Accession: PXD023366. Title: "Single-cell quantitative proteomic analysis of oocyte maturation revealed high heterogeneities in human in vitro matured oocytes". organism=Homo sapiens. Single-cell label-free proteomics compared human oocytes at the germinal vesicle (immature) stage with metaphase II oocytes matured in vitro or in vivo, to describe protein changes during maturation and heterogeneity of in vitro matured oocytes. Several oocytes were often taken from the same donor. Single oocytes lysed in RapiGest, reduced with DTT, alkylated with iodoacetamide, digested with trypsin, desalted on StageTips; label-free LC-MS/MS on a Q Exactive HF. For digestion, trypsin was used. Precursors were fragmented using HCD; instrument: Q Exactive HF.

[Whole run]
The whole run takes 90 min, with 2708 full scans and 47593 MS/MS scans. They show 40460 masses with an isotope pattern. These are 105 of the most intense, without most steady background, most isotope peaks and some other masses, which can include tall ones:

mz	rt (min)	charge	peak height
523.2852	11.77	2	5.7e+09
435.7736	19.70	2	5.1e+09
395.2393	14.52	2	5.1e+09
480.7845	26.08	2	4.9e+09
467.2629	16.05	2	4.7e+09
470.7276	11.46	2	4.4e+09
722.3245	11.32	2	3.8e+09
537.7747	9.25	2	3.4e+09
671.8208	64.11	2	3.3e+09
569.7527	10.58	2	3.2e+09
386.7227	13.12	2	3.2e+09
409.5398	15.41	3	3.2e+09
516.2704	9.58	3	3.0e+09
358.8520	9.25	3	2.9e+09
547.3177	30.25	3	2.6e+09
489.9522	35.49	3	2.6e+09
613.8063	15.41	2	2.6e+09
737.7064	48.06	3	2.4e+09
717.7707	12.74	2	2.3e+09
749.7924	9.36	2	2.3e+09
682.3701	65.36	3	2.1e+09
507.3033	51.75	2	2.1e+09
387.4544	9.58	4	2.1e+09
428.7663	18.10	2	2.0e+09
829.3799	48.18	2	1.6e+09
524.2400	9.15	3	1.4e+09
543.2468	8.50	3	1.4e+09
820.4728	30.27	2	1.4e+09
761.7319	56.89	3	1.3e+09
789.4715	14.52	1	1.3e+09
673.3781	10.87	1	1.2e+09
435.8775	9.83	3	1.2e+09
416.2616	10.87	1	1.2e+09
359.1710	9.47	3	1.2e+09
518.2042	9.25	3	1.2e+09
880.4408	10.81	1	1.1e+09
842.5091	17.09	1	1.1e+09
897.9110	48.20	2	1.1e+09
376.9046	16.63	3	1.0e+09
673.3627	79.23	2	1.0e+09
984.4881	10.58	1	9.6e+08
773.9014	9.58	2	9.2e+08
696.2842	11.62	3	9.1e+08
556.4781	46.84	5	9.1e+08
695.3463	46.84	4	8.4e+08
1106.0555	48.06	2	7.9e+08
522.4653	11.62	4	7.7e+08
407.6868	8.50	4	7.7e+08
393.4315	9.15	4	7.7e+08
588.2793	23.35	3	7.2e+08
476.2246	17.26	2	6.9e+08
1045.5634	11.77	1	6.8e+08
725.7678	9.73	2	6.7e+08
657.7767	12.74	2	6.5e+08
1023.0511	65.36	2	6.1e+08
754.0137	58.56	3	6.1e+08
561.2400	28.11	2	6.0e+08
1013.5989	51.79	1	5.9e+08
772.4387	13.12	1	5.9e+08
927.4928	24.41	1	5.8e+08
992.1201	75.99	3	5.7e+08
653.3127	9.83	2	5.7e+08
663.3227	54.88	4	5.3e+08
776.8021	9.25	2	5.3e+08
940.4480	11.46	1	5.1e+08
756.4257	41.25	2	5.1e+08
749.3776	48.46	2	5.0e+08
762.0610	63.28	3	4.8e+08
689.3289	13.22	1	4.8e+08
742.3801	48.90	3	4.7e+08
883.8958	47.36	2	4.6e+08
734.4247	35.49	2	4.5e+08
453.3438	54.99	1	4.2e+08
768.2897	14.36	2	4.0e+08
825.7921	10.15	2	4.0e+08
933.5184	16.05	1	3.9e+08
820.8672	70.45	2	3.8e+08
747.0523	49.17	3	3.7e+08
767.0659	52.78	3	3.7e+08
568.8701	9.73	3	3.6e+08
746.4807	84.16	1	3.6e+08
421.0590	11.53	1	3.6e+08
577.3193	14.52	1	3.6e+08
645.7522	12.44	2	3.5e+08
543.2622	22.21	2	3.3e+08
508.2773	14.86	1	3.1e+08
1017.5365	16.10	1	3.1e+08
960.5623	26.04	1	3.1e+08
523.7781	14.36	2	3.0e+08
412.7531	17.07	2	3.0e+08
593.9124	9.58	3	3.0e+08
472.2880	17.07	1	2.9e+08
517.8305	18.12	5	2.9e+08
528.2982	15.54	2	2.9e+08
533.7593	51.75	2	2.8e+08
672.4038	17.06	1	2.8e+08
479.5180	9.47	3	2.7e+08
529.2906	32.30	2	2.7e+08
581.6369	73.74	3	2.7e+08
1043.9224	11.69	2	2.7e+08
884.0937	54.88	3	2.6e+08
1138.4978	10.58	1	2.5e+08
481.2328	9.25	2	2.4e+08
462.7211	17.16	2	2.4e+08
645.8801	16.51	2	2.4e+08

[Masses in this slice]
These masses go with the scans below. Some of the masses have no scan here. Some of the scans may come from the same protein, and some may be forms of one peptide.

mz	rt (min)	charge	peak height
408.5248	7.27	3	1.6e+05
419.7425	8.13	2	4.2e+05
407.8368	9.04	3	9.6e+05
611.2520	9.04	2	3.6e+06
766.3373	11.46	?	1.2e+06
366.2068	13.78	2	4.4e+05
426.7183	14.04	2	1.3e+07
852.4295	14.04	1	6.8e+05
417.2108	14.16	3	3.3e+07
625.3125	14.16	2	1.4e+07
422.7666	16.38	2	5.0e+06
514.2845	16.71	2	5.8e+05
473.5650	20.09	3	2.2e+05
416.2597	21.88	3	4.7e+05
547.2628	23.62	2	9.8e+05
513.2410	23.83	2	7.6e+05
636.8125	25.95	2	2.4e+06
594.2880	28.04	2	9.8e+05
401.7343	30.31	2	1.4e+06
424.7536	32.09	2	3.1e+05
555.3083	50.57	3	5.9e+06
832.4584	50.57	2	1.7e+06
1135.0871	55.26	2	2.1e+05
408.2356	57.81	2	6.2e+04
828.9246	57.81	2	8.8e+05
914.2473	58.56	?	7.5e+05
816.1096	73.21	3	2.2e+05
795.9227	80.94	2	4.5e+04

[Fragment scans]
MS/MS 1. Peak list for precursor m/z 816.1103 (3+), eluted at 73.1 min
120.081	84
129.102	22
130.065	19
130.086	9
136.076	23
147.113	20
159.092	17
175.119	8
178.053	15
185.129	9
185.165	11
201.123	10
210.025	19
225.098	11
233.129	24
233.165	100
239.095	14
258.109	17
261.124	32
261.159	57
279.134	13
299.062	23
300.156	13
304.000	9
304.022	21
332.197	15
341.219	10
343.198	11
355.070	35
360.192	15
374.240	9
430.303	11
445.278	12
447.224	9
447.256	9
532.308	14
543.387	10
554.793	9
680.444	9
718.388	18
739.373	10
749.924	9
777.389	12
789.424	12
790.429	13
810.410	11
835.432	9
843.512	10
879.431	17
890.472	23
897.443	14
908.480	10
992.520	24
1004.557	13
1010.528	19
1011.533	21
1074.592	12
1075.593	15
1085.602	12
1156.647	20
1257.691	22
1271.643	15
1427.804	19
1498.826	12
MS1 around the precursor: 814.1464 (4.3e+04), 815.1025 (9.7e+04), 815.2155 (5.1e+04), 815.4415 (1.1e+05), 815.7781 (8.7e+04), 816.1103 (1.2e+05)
Matched peaks: -
Best candidate: none found

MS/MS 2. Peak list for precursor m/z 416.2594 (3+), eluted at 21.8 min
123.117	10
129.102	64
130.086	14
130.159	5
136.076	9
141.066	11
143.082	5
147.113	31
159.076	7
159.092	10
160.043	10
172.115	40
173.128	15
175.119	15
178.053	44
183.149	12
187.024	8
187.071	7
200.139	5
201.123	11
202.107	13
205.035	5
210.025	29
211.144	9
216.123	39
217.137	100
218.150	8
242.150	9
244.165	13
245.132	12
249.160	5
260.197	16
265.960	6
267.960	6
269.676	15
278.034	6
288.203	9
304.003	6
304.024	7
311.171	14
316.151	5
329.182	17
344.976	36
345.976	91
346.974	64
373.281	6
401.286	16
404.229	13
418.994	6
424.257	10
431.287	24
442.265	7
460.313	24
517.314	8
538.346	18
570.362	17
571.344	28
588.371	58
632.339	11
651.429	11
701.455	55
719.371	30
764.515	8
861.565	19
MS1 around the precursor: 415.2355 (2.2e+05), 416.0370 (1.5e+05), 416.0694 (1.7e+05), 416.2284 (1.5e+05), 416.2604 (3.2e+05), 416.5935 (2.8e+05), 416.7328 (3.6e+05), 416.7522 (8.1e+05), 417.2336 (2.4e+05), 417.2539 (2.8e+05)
Matched peaks: 175.12 y1+ +R, 288.20 y2+ +L, 401.29 y3+ +I, 538.35 y4+ +H, 269.68 y4++, 651.43 y5+ +L, 764.52 y6+ +L, 861.57 y7+ +P, 431.29 y7++, 588.37 y10++ +DAK, 187.07 b2+ +AD, 159.08 a2+
Best candidate: ADAKPLLHILR [99%]
Source protein: Phosphate-regulating neutral endopeptidase PHEX (PHEX, P78562)

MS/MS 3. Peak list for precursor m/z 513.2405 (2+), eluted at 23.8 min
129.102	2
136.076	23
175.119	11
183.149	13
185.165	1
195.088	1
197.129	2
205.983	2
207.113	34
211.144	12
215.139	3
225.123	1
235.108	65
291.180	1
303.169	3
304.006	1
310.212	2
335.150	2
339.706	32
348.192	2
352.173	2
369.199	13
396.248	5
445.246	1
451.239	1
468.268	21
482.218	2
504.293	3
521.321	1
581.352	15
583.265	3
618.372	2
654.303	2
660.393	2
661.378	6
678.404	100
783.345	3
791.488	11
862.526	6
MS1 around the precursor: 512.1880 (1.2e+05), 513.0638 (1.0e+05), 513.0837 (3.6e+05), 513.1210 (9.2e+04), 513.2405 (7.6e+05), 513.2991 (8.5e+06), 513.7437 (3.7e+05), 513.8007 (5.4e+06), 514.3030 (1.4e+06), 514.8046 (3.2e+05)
Matched peaks: 175.12 y1+ +R, 335.15 y3+ +GC, 482.22 y4+ +F, 583.27 y5+ +T, 654.30 y6+ +A, 783.35 y7+ +E, 225.12 b2-H2O+, 215.14 a2+
Best candidate: ELEATFGCR [90%]
Source protein: NACHT, LRR and PYD domains-containing protein 2 (NLRP2, Q9NX02) (or a close relative)

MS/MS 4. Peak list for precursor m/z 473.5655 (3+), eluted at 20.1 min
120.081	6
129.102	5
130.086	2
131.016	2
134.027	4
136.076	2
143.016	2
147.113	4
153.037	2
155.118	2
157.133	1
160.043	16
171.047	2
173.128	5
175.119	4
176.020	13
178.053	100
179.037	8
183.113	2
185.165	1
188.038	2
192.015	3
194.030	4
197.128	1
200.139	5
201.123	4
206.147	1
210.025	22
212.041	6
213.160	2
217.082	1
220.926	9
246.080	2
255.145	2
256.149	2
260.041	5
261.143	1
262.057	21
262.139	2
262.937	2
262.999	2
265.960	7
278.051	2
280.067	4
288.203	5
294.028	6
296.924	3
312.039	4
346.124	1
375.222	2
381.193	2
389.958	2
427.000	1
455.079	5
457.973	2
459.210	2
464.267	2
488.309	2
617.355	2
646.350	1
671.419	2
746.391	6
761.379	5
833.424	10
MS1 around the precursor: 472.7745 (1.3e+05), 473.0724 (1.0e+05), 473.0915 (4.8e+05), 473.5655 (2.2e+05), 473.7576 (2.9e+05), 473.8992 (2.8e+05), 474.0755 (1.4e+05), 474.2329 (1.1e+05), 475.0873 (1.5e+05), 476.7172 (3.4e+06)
Matched peaks: 175.12 y1+ +R, 288.20 y2+ +L, 646.35 y5+ +DDK, 761.38 y6+ +D, 381.19 y6++, 200.14 a2+
Best candidate: NLDDSIDDDKLR [90%]
Source protein: Polyadenylate-binding protein 1-like (PABPC1L, Q4VXU2)
Probably mixed in: LSEELLDK [z=2] - 147.11 y1+, 201.12 b2+, 262.14 y2+, 375.22 y3+, 459.21 b4+, 488.31 y4+, 617.36 y5+, 746.39 y6+, 833.42 y7+

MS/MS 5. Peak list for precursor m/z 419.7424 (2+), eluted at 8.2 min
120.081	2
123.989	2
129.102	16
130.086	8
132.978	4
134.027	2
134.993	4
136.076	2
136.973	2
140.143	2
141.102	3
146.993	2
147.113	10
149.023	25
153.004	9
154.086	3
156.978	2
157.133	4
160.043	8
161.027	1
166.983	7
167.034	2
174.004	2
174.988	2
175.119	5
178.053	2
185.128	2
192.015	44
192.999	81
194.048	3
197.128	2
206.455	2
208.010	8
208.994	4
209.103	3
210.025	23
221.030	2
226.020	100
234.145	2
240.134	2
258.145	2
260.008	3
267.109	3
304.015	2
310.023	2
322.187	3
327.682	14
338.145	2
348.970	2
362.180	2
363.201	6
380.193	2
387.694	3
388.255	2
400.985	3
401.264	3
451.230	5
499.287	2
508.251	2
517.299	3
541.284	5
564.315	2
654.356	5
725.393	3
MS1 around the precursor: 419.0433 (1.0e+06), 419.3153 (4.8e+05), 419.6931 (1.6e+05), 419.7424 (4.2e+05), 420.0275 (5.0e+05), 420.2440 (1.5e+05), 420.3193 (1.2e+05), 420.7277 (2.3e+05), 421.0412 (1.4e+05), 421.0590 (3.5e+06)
Matched peaks: 147.11 y1+ +K, 388.26 y3+ +LQ, 517.30 y4+ +E, 654.36 y5+ +H, 327.68 y5++, 725.39 y6+ +A, 363.20 y6++, 185.13 b2+ +LA, 322.19 b3+ +H, 451.23 b4+ +E, 564.32 b5+ +L, 129.10 y1-H2O+, 130.09 y1-NH3+, 258.15 y2-NH3+, 499.29 y4-H2O+, 157.13 a2+
Best candidate: LAHELQK [90%]
Source protein: NACHT, LRR and PYD domains-containing protein 2 (NLRP2, Q9NX02)

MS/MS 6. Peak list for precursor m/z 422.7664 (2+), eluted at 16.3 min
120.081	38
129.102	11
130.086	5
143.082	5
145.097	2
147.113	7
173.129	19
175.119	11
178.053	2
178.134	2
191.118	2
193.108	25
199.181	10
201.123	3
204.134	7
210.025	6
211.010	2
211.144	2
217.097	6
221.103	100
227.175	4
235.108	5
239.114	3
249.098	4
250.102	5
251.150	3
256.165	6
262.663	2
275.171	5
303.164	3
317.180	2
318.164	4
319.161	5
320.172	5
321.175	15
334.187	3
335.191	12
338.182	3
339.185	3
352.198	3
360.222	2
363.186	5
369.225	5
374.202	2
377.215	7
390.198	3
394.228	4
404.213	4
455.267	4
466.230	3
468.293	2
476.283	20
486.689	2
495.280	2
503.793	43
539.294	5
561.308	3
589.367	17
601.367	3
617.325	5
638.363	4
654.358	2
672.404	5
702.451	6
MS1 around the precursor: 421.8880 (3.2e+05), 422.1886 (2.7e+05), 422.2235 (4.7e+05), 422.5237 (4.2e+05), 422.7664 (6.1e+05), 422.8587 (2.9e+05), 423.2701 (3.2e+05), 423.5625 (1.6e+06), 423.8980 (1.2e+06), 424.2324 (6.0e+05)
Matched peaks: 175.12 y1+ +R, 377.22 y3+ +TT, 476.28 y4+ +V, 589.37 y5+ +L, 702.45 y6+ +L, 143.08 b2+ +AA, 256.17 b3+ +L
Best candidate: AALLVTTR [75%]
Source protein: NACHT, LRR and PYD domains-containing protein 2 (NLRP2, Q9NX02) (or a close relative), if the peptide is right

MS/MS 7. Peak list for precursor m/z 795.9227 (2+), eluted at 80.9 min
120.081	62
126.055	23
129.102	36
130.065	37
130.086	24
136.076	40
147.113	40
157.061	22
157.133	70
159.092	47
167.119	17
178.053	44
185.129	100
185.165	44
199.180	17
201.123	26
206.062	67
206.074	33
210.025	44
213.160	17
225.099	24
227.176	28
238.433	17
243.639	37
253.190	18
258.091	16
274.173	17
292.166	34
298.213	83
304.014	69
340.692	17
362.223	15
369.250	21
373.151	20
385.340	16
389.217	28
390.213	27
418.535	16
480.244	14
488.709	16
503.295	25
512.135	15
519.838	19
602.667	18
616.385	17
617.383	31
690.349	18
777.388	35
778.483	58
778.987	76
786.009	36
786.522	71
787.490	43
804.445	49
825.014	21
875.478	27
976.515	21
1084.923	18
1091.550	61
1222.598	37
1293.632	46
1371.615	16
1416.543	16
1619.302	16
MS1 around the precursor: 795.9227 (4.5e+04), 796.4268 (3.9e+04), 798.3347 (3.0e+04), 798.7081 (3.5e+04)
Matched peaks: 147.11 y1+ +K, 390.21 y3+ +GW, 503.30 y4+ +L, 616.39 y5+ +I, 804.45 y7+ +GM, 875.48 y8+ +A, 1091.55 y10+ +DT, 1222.60 y11+ +M, 1293.63 y12+ +A, 185.13 b2+ +AI, 298.21 b3+ +I, 369.25 b4+ +A, 129.10 y1-H2O+, 130.09 y1-NH3+, 167.12 b2-H2O+, 157.13 a2+, 159.09 imm(W)
Best candidate: AIIAMDTAGMILGWK [99%]
Source protein: Presenilin-associated rhomboid-like protein, mitochondrial (PARL, Q9H300)

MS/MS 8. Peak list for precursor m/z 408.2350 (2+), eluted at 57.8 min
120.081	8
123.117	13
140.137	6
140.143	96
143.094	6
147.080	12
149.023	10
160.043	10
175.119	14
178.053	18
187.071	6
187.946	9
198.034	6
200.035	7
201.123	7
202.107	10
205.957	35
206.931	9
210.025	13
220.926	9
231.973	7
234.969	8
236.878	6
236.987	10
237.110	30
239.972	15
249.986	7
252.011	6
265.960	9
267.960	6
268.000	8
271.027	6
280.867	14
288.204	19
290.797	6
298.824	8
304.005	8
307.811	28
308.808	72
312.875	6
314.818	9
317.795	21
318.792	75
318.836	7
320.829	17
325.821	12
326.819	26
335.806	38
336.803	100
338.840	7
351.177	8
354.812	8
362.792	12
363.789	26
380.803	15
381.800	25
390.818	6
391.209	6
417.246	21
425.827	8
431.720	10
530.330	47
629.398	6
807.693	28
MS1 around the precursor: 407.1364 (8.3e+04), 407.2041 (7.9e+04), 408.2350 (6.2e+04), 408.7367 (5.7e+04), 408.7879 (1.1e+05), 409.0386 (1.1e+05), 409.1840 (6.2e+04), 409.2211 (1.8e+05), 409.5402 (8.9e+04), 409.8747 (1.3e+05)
Matched peaks: 175.12 y1+ +R, 288.20 y2+ +I, 417.25 y3+ +E, 530.33 y4+ +I, 629.40 y5+ +V, 187.07 b2+ +DA
Best candidate: DAVIEIR [90%]
Source protein: Leucine-rich repeat-containing protein 49 (LRRC49, Q8IUZ0)

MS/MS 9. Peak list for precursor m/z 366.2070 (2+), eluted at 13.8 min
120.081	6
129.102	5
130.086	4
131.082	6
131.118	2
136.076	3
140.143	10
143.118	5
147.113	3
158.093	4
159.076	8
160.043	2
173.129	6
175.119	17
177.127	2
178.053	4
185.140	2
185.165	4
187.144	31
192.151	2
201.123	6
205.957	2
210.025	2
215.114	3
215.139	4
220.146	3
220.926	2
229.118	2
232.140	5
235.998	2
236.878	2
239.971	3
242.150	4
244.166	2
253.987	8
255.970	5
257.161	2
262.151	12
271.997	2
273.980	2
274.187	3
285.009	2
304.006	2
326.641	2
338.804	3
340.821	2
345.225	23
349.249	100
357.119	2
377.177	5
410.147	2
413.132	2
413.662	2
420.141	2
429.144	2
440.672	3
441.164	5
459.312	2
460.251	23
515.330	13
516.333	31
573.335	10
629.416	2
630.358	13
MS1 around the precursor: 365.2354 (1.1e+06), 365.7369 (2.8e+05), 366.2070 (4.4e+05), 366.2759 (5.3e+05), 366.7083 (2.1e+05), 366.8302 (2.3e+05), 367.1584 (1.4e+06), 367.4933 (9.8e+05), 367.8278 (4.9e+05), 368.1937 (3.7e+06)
Matched peaks: 175.12 y1+ +R, 232.14 y2+ +G, 345.23 y3+ +I, 460.25 y4+ +D, 573.34 y5+ +L, 630.36 y6+ +G, 159.08 b2+ +TG, 158.09 y1-NH3+, 215.11 y2-NH3+, 131.08 a2+, 244.17 a3+
Best candidate: TGLDIGR [99%]
Source protein: Mitochondrial transcription rescue factor 1 (MTRES1, Q9P0P8)

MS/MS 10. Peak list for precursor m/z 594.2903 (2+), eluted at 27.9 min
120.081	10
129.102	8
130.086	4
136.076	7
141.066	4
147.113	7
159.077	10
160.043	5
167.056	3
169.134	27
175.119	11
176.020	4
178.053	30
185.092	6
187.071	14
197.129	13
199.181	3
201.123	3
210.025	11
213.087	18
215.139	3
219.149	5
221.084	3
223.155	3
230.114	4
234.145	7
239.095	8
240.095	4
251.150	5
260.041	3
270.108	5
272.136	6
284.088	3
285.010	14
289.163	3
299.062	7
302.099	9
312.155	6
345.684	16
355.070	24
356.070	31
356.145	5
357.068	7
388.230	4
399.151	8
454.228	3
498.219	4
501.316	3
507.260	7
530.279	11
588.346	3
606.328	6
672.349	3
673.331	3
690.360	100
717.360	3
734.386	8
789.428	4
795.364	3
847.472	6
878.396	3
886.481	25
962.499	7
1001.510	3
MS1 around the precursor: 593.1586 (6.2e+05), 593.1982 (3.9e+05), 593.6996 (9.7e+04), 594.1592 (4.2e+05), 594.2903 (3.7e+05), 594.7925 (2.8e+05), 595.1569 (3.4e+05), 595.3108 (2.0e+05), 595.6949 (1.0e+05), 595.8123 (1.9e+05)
Matched peaks: 175.12 y1+ +R, 690.36 y6+, 345.68 y6++, 789.43 y7+ +V, 886.48 y8+ +P, 1001.51 y9+ +D, 187.07 b2+ +GE, 302.10 b3+ +D, 399.15 b4+ +P, 498.22 b5+ +V, 672.35 y6-H2O+, 673.33 y6-NH3+, 284.09 b3-H2O+, 159.08 a2+, 312.16 internal DPV
Best candidate: GEDPVPTCLTR [99%]
Source protein: NACHT, LRR and PYD domains-containing protein 2 (NLRP2, Q9NX02) (or a close relative)

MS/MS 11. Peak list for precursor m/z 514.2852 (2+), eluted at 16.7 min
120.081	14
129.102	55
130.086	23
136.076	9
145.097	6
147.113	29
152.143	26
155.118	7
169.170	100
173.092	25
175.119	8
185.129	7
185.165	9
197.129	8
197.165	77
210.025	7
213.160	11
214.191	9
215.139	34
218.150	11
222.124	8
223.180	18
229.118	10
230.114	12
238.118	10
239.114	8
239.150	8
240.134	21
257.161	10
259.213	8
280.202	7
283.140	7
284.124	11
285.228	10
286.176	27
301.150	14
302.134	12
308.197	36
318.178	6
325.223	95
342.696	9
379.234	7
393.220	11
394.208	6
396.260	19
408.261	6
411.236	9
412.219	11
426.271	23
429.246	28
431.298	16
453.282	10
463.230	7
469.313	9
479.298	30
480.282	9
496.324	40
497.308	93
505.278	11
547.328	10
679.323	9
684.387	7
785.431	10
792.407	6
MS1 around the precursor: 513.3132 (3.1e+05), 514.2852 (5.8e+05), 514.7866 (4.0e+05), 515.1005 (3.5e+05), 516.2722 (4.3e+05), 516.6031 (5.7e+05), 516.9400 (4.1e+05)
Matched peaks: 147.11 y1+ +K, 218.15 y2+ +A, 547.33 y5+ +LCL, 684.39 y6+ +H, 342.70 y6++, 785.43 y7+ +T, 393.22 y7++, 129.10 y1-H2O+, 130.09 y1-NH3+, 463.23 b4-H2O+, 679.32 b6-H2O+, 792.41 b7-H2O+, 215.14 a2+, 505.28 p-H2O++
Best candidate: ELTHLCLAK [85%]
Source protein: NACHT, LRR and PYD domains-containing protein 2 (NLRP2, Q9NX02)

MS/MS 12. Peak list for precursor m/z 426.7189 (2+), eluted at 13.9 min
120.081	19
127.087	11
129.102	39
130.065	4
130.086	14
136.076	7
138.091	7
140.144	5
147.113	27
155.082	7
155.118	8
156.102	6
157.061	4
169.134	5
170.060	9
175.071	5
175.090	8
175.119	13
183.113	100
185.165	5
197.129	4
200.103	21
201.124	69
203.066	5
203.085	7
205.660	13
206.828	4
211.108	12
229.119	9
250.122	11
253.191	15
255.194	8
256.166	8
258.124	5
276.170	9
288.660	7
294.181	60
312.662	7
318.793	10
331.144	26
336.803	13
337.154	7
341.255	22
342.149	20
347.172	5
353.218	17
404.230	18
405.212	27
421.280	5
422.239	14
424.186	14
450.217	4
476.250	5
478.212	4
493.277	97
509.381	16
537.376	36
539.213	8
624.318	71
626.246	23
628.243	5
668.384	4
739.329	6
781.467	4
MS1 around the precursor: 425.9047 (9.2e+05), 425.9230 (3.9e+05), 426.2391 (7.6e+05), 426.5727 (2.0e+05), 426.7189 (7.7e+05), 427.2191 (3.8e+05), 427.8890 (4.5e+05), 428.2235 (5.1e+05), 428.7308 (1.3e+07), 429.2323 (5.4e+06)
Matched peaks: 147.11 y1+ +K, 294.18 y2+ +F, 422.24 y3+ +Q, 493.28 y4+ +A, 624.32 y5+ +M, 312.66 y5++, 229.12 b2+ +EV, 129.10 y1-H2O+, 130.09 y1-NH3+, 276.17 y2-H2O+, 404.23 y3-H2O+, 405.21 y3-NH3+, 476.25 y4-NH3+, 211.11 b2-H2O+, 342.15 b3-H2O+, 201.12 a2+, 175.09 internal MA-CO, 200.10 internal AQ, 203.09 internal MA, 331.14 internal MAQ, 347.17 internal AQF, 478.21 internal MAQF, 120.08 imm(F)
Best candidate: EVMAQFK [99%]
Source protein: NACHT, LRR and PYD domains-containing protein 2 (NLRP2, Q9NX02)

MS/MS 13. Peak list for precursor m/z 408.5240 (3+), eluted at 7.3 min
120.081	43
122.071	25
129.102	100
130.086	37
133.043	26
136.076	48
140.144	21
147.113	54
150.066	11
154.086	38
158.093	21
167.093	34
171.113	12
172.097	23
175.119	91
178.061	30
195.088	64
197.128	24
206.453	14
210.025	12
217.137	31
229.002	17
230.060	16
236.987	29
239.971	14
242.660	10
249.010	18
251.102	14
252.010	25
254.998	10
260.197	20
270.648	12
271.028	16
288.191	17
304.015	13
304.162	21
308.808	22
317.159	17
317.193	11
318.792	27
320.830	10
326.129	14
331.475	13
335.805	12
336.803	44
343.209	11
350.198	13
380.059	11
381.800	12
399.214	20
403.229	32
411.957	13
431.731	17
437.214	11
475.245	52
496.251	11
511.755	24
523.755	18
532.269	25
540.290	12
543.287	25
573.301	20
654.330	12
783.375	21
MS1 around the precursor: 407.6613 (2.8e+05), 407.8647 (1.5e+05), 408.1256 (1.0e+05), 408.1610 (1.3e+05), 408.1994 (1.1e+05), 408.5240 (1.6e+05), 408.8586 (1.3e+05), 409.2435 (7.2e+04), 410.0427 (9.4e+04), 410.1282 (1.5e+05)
Matched peaks: 175.12 y1+ +R, 317.19 y3+ +AA, 543.29 y5+ +PE, 350.20 y6++ +R, 431.73 y7++ +Y, 475.25 y8++ +S, 532.27 y9++ +N, 158.09 y1-NH3+, 523.76 y9-NH3++, 133.04 a1+, 136.08 imm(Y)
Best candidate: C(cam)NSYRPEAAR [99%]
Source protein: Phosphate-regulating neutral endopeptidase PHEX (PHEX, P78562)

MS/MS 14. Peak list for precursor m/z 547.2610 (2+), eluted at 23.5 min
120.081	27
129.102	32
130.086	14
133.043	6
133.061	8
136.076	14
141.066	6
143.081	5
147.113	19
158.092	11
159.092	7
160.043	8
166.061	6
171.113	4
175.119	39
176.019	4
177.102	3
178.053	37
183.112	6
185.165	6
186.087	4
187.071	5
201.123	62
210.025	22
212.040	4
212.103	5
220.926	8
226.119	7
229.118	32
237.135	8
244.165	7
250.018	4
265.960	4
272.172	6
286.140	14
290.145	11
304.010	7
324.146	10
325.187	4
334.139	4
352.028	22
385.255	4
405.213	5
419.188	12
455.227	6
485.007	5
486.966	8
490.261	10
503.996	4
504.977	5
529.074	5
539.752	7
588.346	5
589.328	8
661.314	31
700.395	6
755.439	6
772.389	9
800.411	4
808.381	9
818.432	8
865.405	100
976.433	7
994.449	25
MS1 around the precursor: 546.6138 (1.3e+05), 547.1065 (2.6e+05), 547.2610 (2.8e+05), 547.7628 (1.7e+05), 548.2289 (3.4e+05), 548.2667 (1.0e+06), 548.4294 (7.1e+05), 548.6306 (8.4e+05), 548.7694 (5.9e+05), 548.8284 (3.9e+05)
Matched peaks: 175.12 y1+ +R, 290.15 y2+ +D, 419.19 y3+ +E, 661.31 y5+ +LE, 808.38 y6+ +F, 865.41 y7+ +G, 994.45 y8+ +E, 229.12 b2+ +VE, 286.14 b3+ +G, 158.09 y1-NH3+, 976.43 y8-H2O+, 201.12 a2+, 187.07 internal EG, 334.14 internal EGF, 120.08 imm(F)
Best candidate: VEGFLEEDR [99%]
Source protein: NACHT, LRR and PYD domains-containing protein 2 (NLRP2, Q9NX02) (or a close relative)

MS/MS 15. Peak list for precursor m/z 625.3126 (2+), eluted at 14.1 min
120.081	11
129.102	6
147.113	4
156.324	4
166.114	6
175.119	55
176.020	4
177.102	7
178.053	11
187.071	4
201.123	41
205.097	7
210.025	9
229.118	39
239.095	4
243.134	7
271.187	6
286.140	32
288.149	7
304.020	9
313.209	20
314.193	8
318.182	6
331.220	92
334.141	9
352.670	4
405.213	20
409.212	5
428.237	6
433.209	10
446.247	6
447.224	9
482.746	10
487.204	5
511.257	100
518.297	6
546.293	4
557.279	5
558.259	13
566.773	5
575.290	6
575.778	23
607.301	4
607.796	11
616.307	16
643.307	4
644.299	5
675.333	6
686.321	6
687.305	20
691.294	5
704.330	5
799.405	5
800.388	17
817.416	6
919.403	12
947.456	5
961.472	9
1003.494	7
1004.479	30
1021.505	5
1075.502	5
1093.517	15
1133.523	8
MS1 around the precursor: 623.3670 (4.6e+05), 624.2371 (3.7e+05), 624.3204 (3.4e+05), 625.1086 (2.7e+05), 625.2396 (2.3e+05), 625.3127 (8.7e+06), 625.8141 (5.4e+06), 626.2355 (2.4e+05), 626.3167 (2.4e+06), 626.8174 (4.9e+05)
Relative to scan 14, this peptide measures about 156.10 Da heavier. Shared peaks include scan 14's b2+, b3+ and y1+. Moved by the same mass: scan 14's y2+ to 446.25 (y3+ here), y3+ to 575.29 (y4+ here), y5+ to 817.42 (y6+ here), y7+ to 1021.51 (y8+ here).
Matched peaks: 175.12 y1+ +R, 331.22 y2+ +R, 446.25 y3+ +D, 575.29 y4+ +E, 704.33 y5+ +E, 352.67 y5++, 817.42 y6+ +L, 409.21 y6++, 482.75 y7++ +F, 1021.51 y8+ +G, 511.26 y8++, 575.78 y9++ +E, 229.12 b2+ +VE, 286.14 b3+ +G, 433.21 b4+ +F, 546.29 b5+ +L, 675.33 b6+ +E, 919.40 b8+ +ED, 1075.50 b9+ +R, 313.21 y2-H2O+, 314.19 y2-NH3+, 428.24 y3-H2O+, 557.28 y4-H2O+, 558.26 y4-NH3+, 686.32 y5-H2O+, 687.31 y5-NH3+, 799.41 y6-H2O+, 800.39 y6-NH3+, 947.46 y7-NH3+, 1003.49 y8-H2O+, 1004.48 y8-NH3+, 1133.52 y9-NH3+, 566.77 y9-H2O++, 201.12 a2+, 405.21 a4+, 518.30 a5+, 616.31 p-H2O++, 177.10 internal GF-CO, 187.07 internal EG, 205.10 internal GF, 243.13 internal LE, 318.18 internal GFL, 334.14 internal EGF, 447.22 internal EGFL, 487.20 internal LEED, 120.08 imm(F)
Best candidate: VEGFLEEDRR [99%]
Source protein: NACHT, LRR and PYD domains-containing protein 2 (NLRP2, Q9NX02) (or a close relative)

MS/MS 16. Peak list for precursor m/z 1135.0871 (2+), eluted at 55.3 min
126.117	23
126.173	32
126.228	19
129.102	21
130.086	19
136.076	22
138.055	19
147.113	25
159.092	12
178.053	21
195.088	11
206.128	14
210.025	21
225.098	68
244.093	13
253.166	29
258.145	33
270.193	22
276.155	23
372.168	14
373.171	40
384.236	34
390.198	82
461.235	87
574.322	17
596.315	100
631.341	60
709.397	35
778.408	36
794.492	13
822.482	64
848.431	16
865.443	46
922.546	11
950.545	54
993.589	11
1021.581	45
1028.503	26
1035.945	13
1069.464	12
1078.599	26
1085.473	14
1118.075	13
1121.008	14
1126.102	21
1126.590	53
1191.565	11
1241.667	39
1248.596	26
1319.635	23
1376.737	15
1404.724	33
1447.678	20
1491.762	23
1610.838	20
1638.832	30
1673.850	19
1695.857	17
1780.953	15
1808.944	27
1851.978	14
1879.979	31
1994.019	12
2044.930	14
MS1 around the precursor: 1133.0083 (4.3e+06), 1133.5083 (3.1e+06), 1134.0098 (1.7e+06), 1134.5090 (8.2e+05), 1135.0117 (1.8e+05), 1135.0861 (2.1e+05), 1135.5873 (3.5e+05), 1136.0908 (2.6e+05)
Matched peaks: 147.11 y1+ +K, 276.16 y2+ +E, 390.20 y3+ +N, 461.24 y4+ +A, 574.32 y5+ +L, 631.34 y6+ +G, 778.41 y7+ +F, 865.44 y8+ +S, 1028.50 y9+ +Y, 1191.57 y10+ +Y, 1248.60 y11+ +G, 1319.64 y12+ +A, 1447.68 y13+ +Q, 1673.85 y15+ +LI, 270.19 b2+ +LR, 384.24 b3+ +N, 596.32 b5+ +PD, 709.40 b6+ +L, 822.48 b7+ +I, 950.55 b8+ +Q, 1021.58 b9+ +A, 1078.60 b10+ +G, 1241.67 b11+ +Y, 1404.72 b12+ +Y, 1491.76 b13+ +S, 1638.83 b14+ +F, 1695.86 b15+ +G, 848.43 b15++, 1808.94 b16+ +L, 1879.98 b17+ +A, 1994.02 b18+ +N, 129.10 y1-H2O+, 130.09 y1-NH3+, 258.15 y2-H2O+, 373.17 y3-NH3+, 253.17 b2-NH3+, 794.49 a7+, 922.55 a8+, 993.59 a9+, 1376.74 a12+, 1610.84 a14+, 1851.98 a17+, 244.09 internal NE, 136.08 imm(Y)
Best candidate: LRNPDLIQAGYYSFGLANEK [99%]
Source protein: NACHT, LRR and PYD domains-containing protein 2 (NLRP2, Q9NX02)

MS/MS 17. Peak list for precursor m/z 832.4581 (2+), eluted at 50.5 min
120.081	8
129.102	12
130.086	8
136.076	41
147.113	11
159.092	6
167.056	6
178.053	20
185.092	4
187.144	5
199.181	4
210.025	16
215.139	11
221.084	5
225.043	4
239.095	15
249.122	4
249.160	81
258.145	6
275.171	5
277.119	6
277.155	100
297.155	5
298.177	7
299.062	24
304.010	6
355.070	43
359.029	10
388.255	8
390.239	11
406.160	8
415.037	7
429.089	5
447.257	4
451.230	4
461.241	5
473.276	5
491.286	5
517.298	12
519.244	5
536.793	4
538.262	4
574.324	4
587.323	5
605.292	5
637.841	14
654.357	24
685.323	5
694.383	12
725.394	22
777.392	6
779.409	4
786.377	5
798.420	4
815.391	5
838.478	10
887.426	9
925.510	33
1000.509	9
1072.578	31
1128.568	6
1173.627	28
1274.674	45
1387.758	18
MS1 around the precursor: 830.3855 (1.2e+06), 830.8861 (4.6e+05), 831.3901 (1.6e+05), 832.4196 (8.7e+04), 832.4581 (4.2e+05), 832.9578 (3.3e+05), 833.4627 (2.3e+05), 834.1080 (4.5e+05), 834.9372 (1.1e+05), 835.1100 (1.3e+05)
Compared with scan 5, this peptide measures about 825.43 Da heavier. The peaks in common include scan 5's y1+, y3+, y4+, y5+ and y6+.
Matched peaks: 147.11 y1+ +K, 275.17 y2+ +Q, 388.26 y3+ +L, 517.30 y4+ +E, 654.36 y5+ +H, 725.39 y6+ +A, 838.48 y7+ +L, 925.51 y8+ +S, 1072.58 y9+ +F, 536.79 y9++, 1173.63 y10+ +T, 1274.67 y11+ +T, 637.84 y11++, 1387.76 y12+ +I, 694.38 y12++, 277.16 b2+ +YL, 390.24 b3+ +I, 491.29 b4+ +T, 129.10 y1-H2O+, 130.09 y1-NH3+, 258.15 y2-NH3+, 473.28 b4-H2O+, 574.32 b5-H2O+, 249.16 a2+, 187.14 internal IT-CO, 215.14 internal IT, 249.12 internal TF, 451.23 internal LAHE, 120.08 imm(F), 136.08 imm(Y)
Best candidate: YLITTFSLAHELQK [99%]
Source protein: NACHT, LRR and PYD domains-containing protein 2 (NLRP2, Q9NX02)

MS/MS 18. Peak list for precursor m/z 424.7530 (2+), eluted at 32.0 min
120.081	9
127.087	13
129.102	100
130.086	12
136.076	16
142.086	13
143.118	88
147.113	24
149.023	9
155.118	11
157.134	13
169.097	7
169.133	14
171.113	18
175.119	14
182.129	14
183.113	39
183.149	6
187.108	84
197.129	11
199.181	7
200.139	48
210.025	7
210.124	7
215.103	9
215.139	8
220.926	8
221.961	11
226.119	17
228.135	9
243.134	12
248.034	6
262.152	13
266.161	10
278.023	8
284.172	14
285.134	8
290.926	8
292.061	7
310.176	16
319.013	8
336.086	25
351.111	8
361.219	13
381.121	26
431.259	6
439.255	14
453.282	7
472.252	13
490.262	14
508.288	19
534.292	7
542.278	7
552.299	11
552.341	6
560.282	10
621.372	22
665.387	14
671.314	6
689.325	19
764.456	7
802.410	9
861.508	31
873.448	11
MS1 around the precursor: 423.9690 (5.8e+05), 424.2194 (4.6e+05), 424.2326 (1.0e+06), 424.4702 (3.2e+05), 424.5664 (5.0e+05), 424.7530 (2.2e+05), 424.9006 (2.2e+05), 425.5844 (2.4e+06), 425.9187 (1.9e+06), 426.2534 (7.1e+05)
Matched peaks: 175.12 y1+ +R, 508.29 y4+ +YLG, 621.37 y5+ +L, 228.14 b2+ +NL, 210.12 b2-H2O+, 200.14 a2+, 136.08 imm(Y)
Best candidate: NLLYLGR [75%] or NLIGIYR [10%]
The fragments do not clearly separate these candidates.
Source protein: Electron transfer flavoprotein regulatory factor 1 (ETFRF1, Q6IPR1), if the peptide is right
Probably mixed in: GLQVALEEFHK [z=3] - 147.11 y1+, 171.11 b2+, 284.17 y2+, 560.28 y4+, 689.33 y5+, 802.41 y6+, 873.45 y7+

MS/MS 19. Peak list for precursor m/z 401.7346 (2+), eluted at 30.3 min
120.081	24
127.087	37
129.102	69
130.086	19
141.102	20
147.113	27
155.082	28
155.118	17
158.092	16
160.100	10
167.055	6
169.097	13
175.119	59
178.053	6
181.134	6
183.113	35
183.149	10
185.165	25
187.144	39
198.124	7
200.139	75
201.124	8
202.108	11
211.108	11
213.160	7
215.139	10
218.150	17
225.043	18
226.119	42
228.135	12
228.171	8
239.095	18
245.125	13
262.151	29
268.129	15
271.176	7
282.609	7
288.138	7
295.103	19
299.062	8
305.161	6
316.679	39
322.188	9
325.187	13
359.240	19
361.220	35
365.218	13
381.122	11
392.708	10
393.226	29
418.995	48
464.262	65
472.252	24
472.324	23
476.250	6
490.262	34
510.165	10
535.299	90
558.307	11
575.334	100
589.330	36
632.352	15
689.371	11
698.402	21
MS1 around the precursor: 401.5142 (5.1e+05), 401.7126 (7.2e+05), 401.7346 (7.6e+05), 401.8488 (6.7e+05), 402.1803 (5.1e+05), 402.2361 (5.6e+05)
Matched peaks: 175.12 y1+ +R, 359.24 y3+ +AL, 472.32 y4+ +L, 575.33 y5+ +C, 228.14 b2+ +NL, 158.09 y1-NH3+, 271.18 y2-NH3+, 558.31 y5-NH3+, 211.11 b2-NH3+, 200.14 a2+, 288.14 internal CLA
Best candidate: NLCLALR [95%]
Source protein: NACHT, LRR and PYD domains-containing protein 2 (NLRP2, Q9NX02)

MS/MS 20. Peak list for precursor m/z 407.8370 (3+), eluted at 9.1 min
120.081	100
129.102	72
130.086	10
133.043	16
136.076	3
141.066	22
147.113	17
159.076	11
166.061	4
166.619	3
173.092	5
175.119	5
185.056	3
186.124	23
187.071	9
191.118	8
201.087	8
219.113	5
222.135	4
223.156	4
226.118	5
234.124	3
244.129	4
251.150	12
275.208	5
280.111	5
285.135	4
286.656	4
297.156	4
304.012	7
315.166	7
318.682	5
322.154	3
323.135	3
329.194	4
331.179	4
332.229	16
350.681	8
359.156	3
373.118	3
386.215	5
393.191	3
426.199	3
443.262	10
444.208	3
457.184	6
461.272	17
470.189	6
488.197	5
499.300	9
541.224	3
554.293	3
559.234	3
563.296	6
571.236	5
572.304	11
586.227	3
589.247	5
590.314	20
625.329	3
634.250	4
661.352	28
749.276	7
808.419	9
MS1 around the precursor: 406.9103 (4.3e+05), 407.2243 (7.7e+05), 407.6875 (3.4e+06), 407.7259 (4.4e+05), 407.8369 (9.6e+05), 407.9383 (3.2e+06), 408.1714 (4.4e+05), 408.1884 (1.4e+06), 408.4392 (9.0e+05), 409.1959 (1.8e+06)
Matched peaks: 175.12 y1+ +R, 322.15 y2+ +M(ox), 393.19 y3+ +A, 285.14 b2+ +HF, 457.18 b4+ +GD, 586.23 b5+ +E, 329.19 y3-CH4SO+, 120.08 imm(F)
Best candidate: HFGDEDQAM(ox)R [98%]
Source protein: NACHT, LRR and PYD domains-containing protein 2 (NLRP2, Q9NX02) (or a close relative)

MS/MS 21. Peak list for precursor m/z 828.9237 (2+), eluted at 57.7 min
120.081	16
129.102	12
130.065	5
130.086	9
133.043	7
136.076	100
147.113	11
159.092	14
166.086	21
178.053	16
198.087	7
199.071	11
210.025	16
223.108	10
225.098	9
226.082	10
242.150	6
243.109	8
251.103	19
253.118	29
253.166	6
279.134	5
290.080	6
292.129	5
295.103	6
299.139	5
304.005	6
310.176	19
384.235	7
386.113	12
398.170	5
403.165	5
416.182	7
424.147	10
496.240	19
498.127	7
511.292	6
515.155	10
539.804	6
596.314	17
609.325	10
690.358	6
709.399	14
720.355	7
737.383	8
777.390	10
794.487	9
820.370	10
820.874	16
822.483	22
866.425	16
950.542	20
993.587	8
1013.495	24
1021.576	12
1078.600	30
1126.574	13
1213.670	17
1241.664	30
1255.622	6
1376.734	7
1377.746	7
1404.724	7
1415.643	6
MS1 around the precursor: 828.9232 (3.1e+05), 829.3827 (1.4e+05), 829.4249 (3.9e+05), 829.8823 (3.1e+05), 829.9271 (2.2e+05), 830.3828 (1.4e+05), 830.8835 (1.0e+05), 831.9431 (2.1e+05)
Against scan 16, the neutral mass is about 612.33 Da lighter. Shared peaks include scan 16's b5+, b6+, b7+, b8+, b9+, b10+, b11+ and b12+. Shifted by that mass: scan 16's y7+ to 166.09 (y1+ here), y8+ to 253.12 (y2+ here), y9+ to 416.18 (y3+ here).
Matched peaks: 166.09 y1+ +F, 253.12 y2+ +S, 416.18 y3+ +Y, 384.24 b3+ +LRN, 596.31 b5+ +PD, 709.40 b6+ +L, 822.48 b7+ +I, 950.54 b8+ +Q, 1021.58 b9+ +A, 511.29 b9++, 1078.60 b10+ +G, 539.80 b10++, 1241.66 b11+ +Y, 1404.72 b12+ +Y, 398.17 y3-H2O+, 253.17 b2-NH3+, 737.38 b13-H2O++, 794.49 a7+, 993.59 a9+, 1213.67 a11+, 1376.73 a12+, 223.11 internal YS-CO, 242.15 internal IQ, 251.10 internal YS, 292.13 internal AGY, 120.08 imm(F), 136.08 imm(Y), 1377.75 a12+ iso1
Best candidate: LRNPDLIQAGYYSF [99%]
Source protein: NACHT, LRR and PYD domains-containing protein 2 (NLRP2, Q9NX02)

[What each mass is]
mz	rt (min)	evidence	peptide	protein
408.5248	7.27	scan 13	C(cam)NSYRPEAAR	PHEX
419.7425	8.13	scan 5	LAHELQK	NLRP2
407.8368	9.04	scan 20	HFGDEDQAM(ox)R	NLRP2 (or a close relative)
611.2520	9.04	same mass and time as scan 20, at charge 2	HFGDEDQAM(ox)R	NLRP2 (or a close relative)
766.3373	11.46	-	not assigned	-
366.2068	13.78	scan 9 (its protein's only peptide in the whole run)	TGLDIGR	MTRES1 (rests on one peptide)
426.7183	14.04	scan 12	EVMAQFK	NLRP2
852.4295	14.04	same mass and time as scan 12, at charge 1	EVMAQFK	NLRP2
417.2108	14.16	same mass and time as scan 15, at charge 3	VEGFLEEDRR	NLRP2 (or a close relative)
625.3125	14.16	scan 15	VEGFLEEDRR	NLRP2 (or a close relative)
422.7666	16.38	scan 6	AALLVTTR (uncertain)	NLRP2 (or a close relative), if the peptide is right
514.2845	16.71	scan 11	ELTHLCLAK	NLRP2
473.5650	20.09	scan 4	NLDDSIDDDKLR	PABPC1L
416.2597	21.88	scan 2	ADAKPLLHILR	PHEX
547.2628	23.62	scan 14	VEGFLEEDR	NLRP2 (or a close relative)
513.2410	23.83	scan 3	ELEATFGCR	NLRP2 (or a close relative)
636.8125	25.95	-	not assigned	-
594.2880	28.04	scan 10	GEDPVPTCLTR	NLRP2 (or a close relative)
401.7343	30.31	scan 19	NLCLALR	NLRP2
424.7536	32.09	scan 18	NLLYLGR (uncertain)	ETFRF1, if the peptide is right
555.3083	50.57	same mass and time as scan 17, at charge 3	YLITTFSLAHELQK	NLRP2
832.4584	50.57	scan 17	YLITTFSLAHELQK	NLRP2
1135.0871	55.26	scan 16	LRNPDLIQAGYYSFGLANEK	NLRP2
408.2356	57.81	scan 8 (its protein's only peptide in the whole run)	DAVIEIR	LRRC49 (rests on one peptide)
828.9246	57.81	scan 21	LRNPDLIQAGYYSF	NLRP2
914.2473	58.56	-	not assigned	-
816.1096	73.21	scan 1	not assigned	-
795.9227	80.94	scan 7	AIIAMDTAGMILGWK	PARL

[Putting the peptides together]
- Scans 2 and 13: 2 peptides of Phosphate-regulating neutral endopeptidase PHEX (PHEX, P78562). These scans cover residues 151-161 and 693-702 of its 749 residues.
- Scans 3, 5, 10, 11, 12, 14, 15, 16, 17, 19, 20 and 21: 12 peptides of NACHT, LRR and PYD domains-containing protein 2 (NLRP2, Q9NX02). These scans cover residues 28-41, 356-365, 371-380, 415-425, 545-564, 568-576, 620-626, 746-752 and 869-877 of its 1062 residues. 5 of the peptides could also come from a close relative. Scan 6 may belong here too.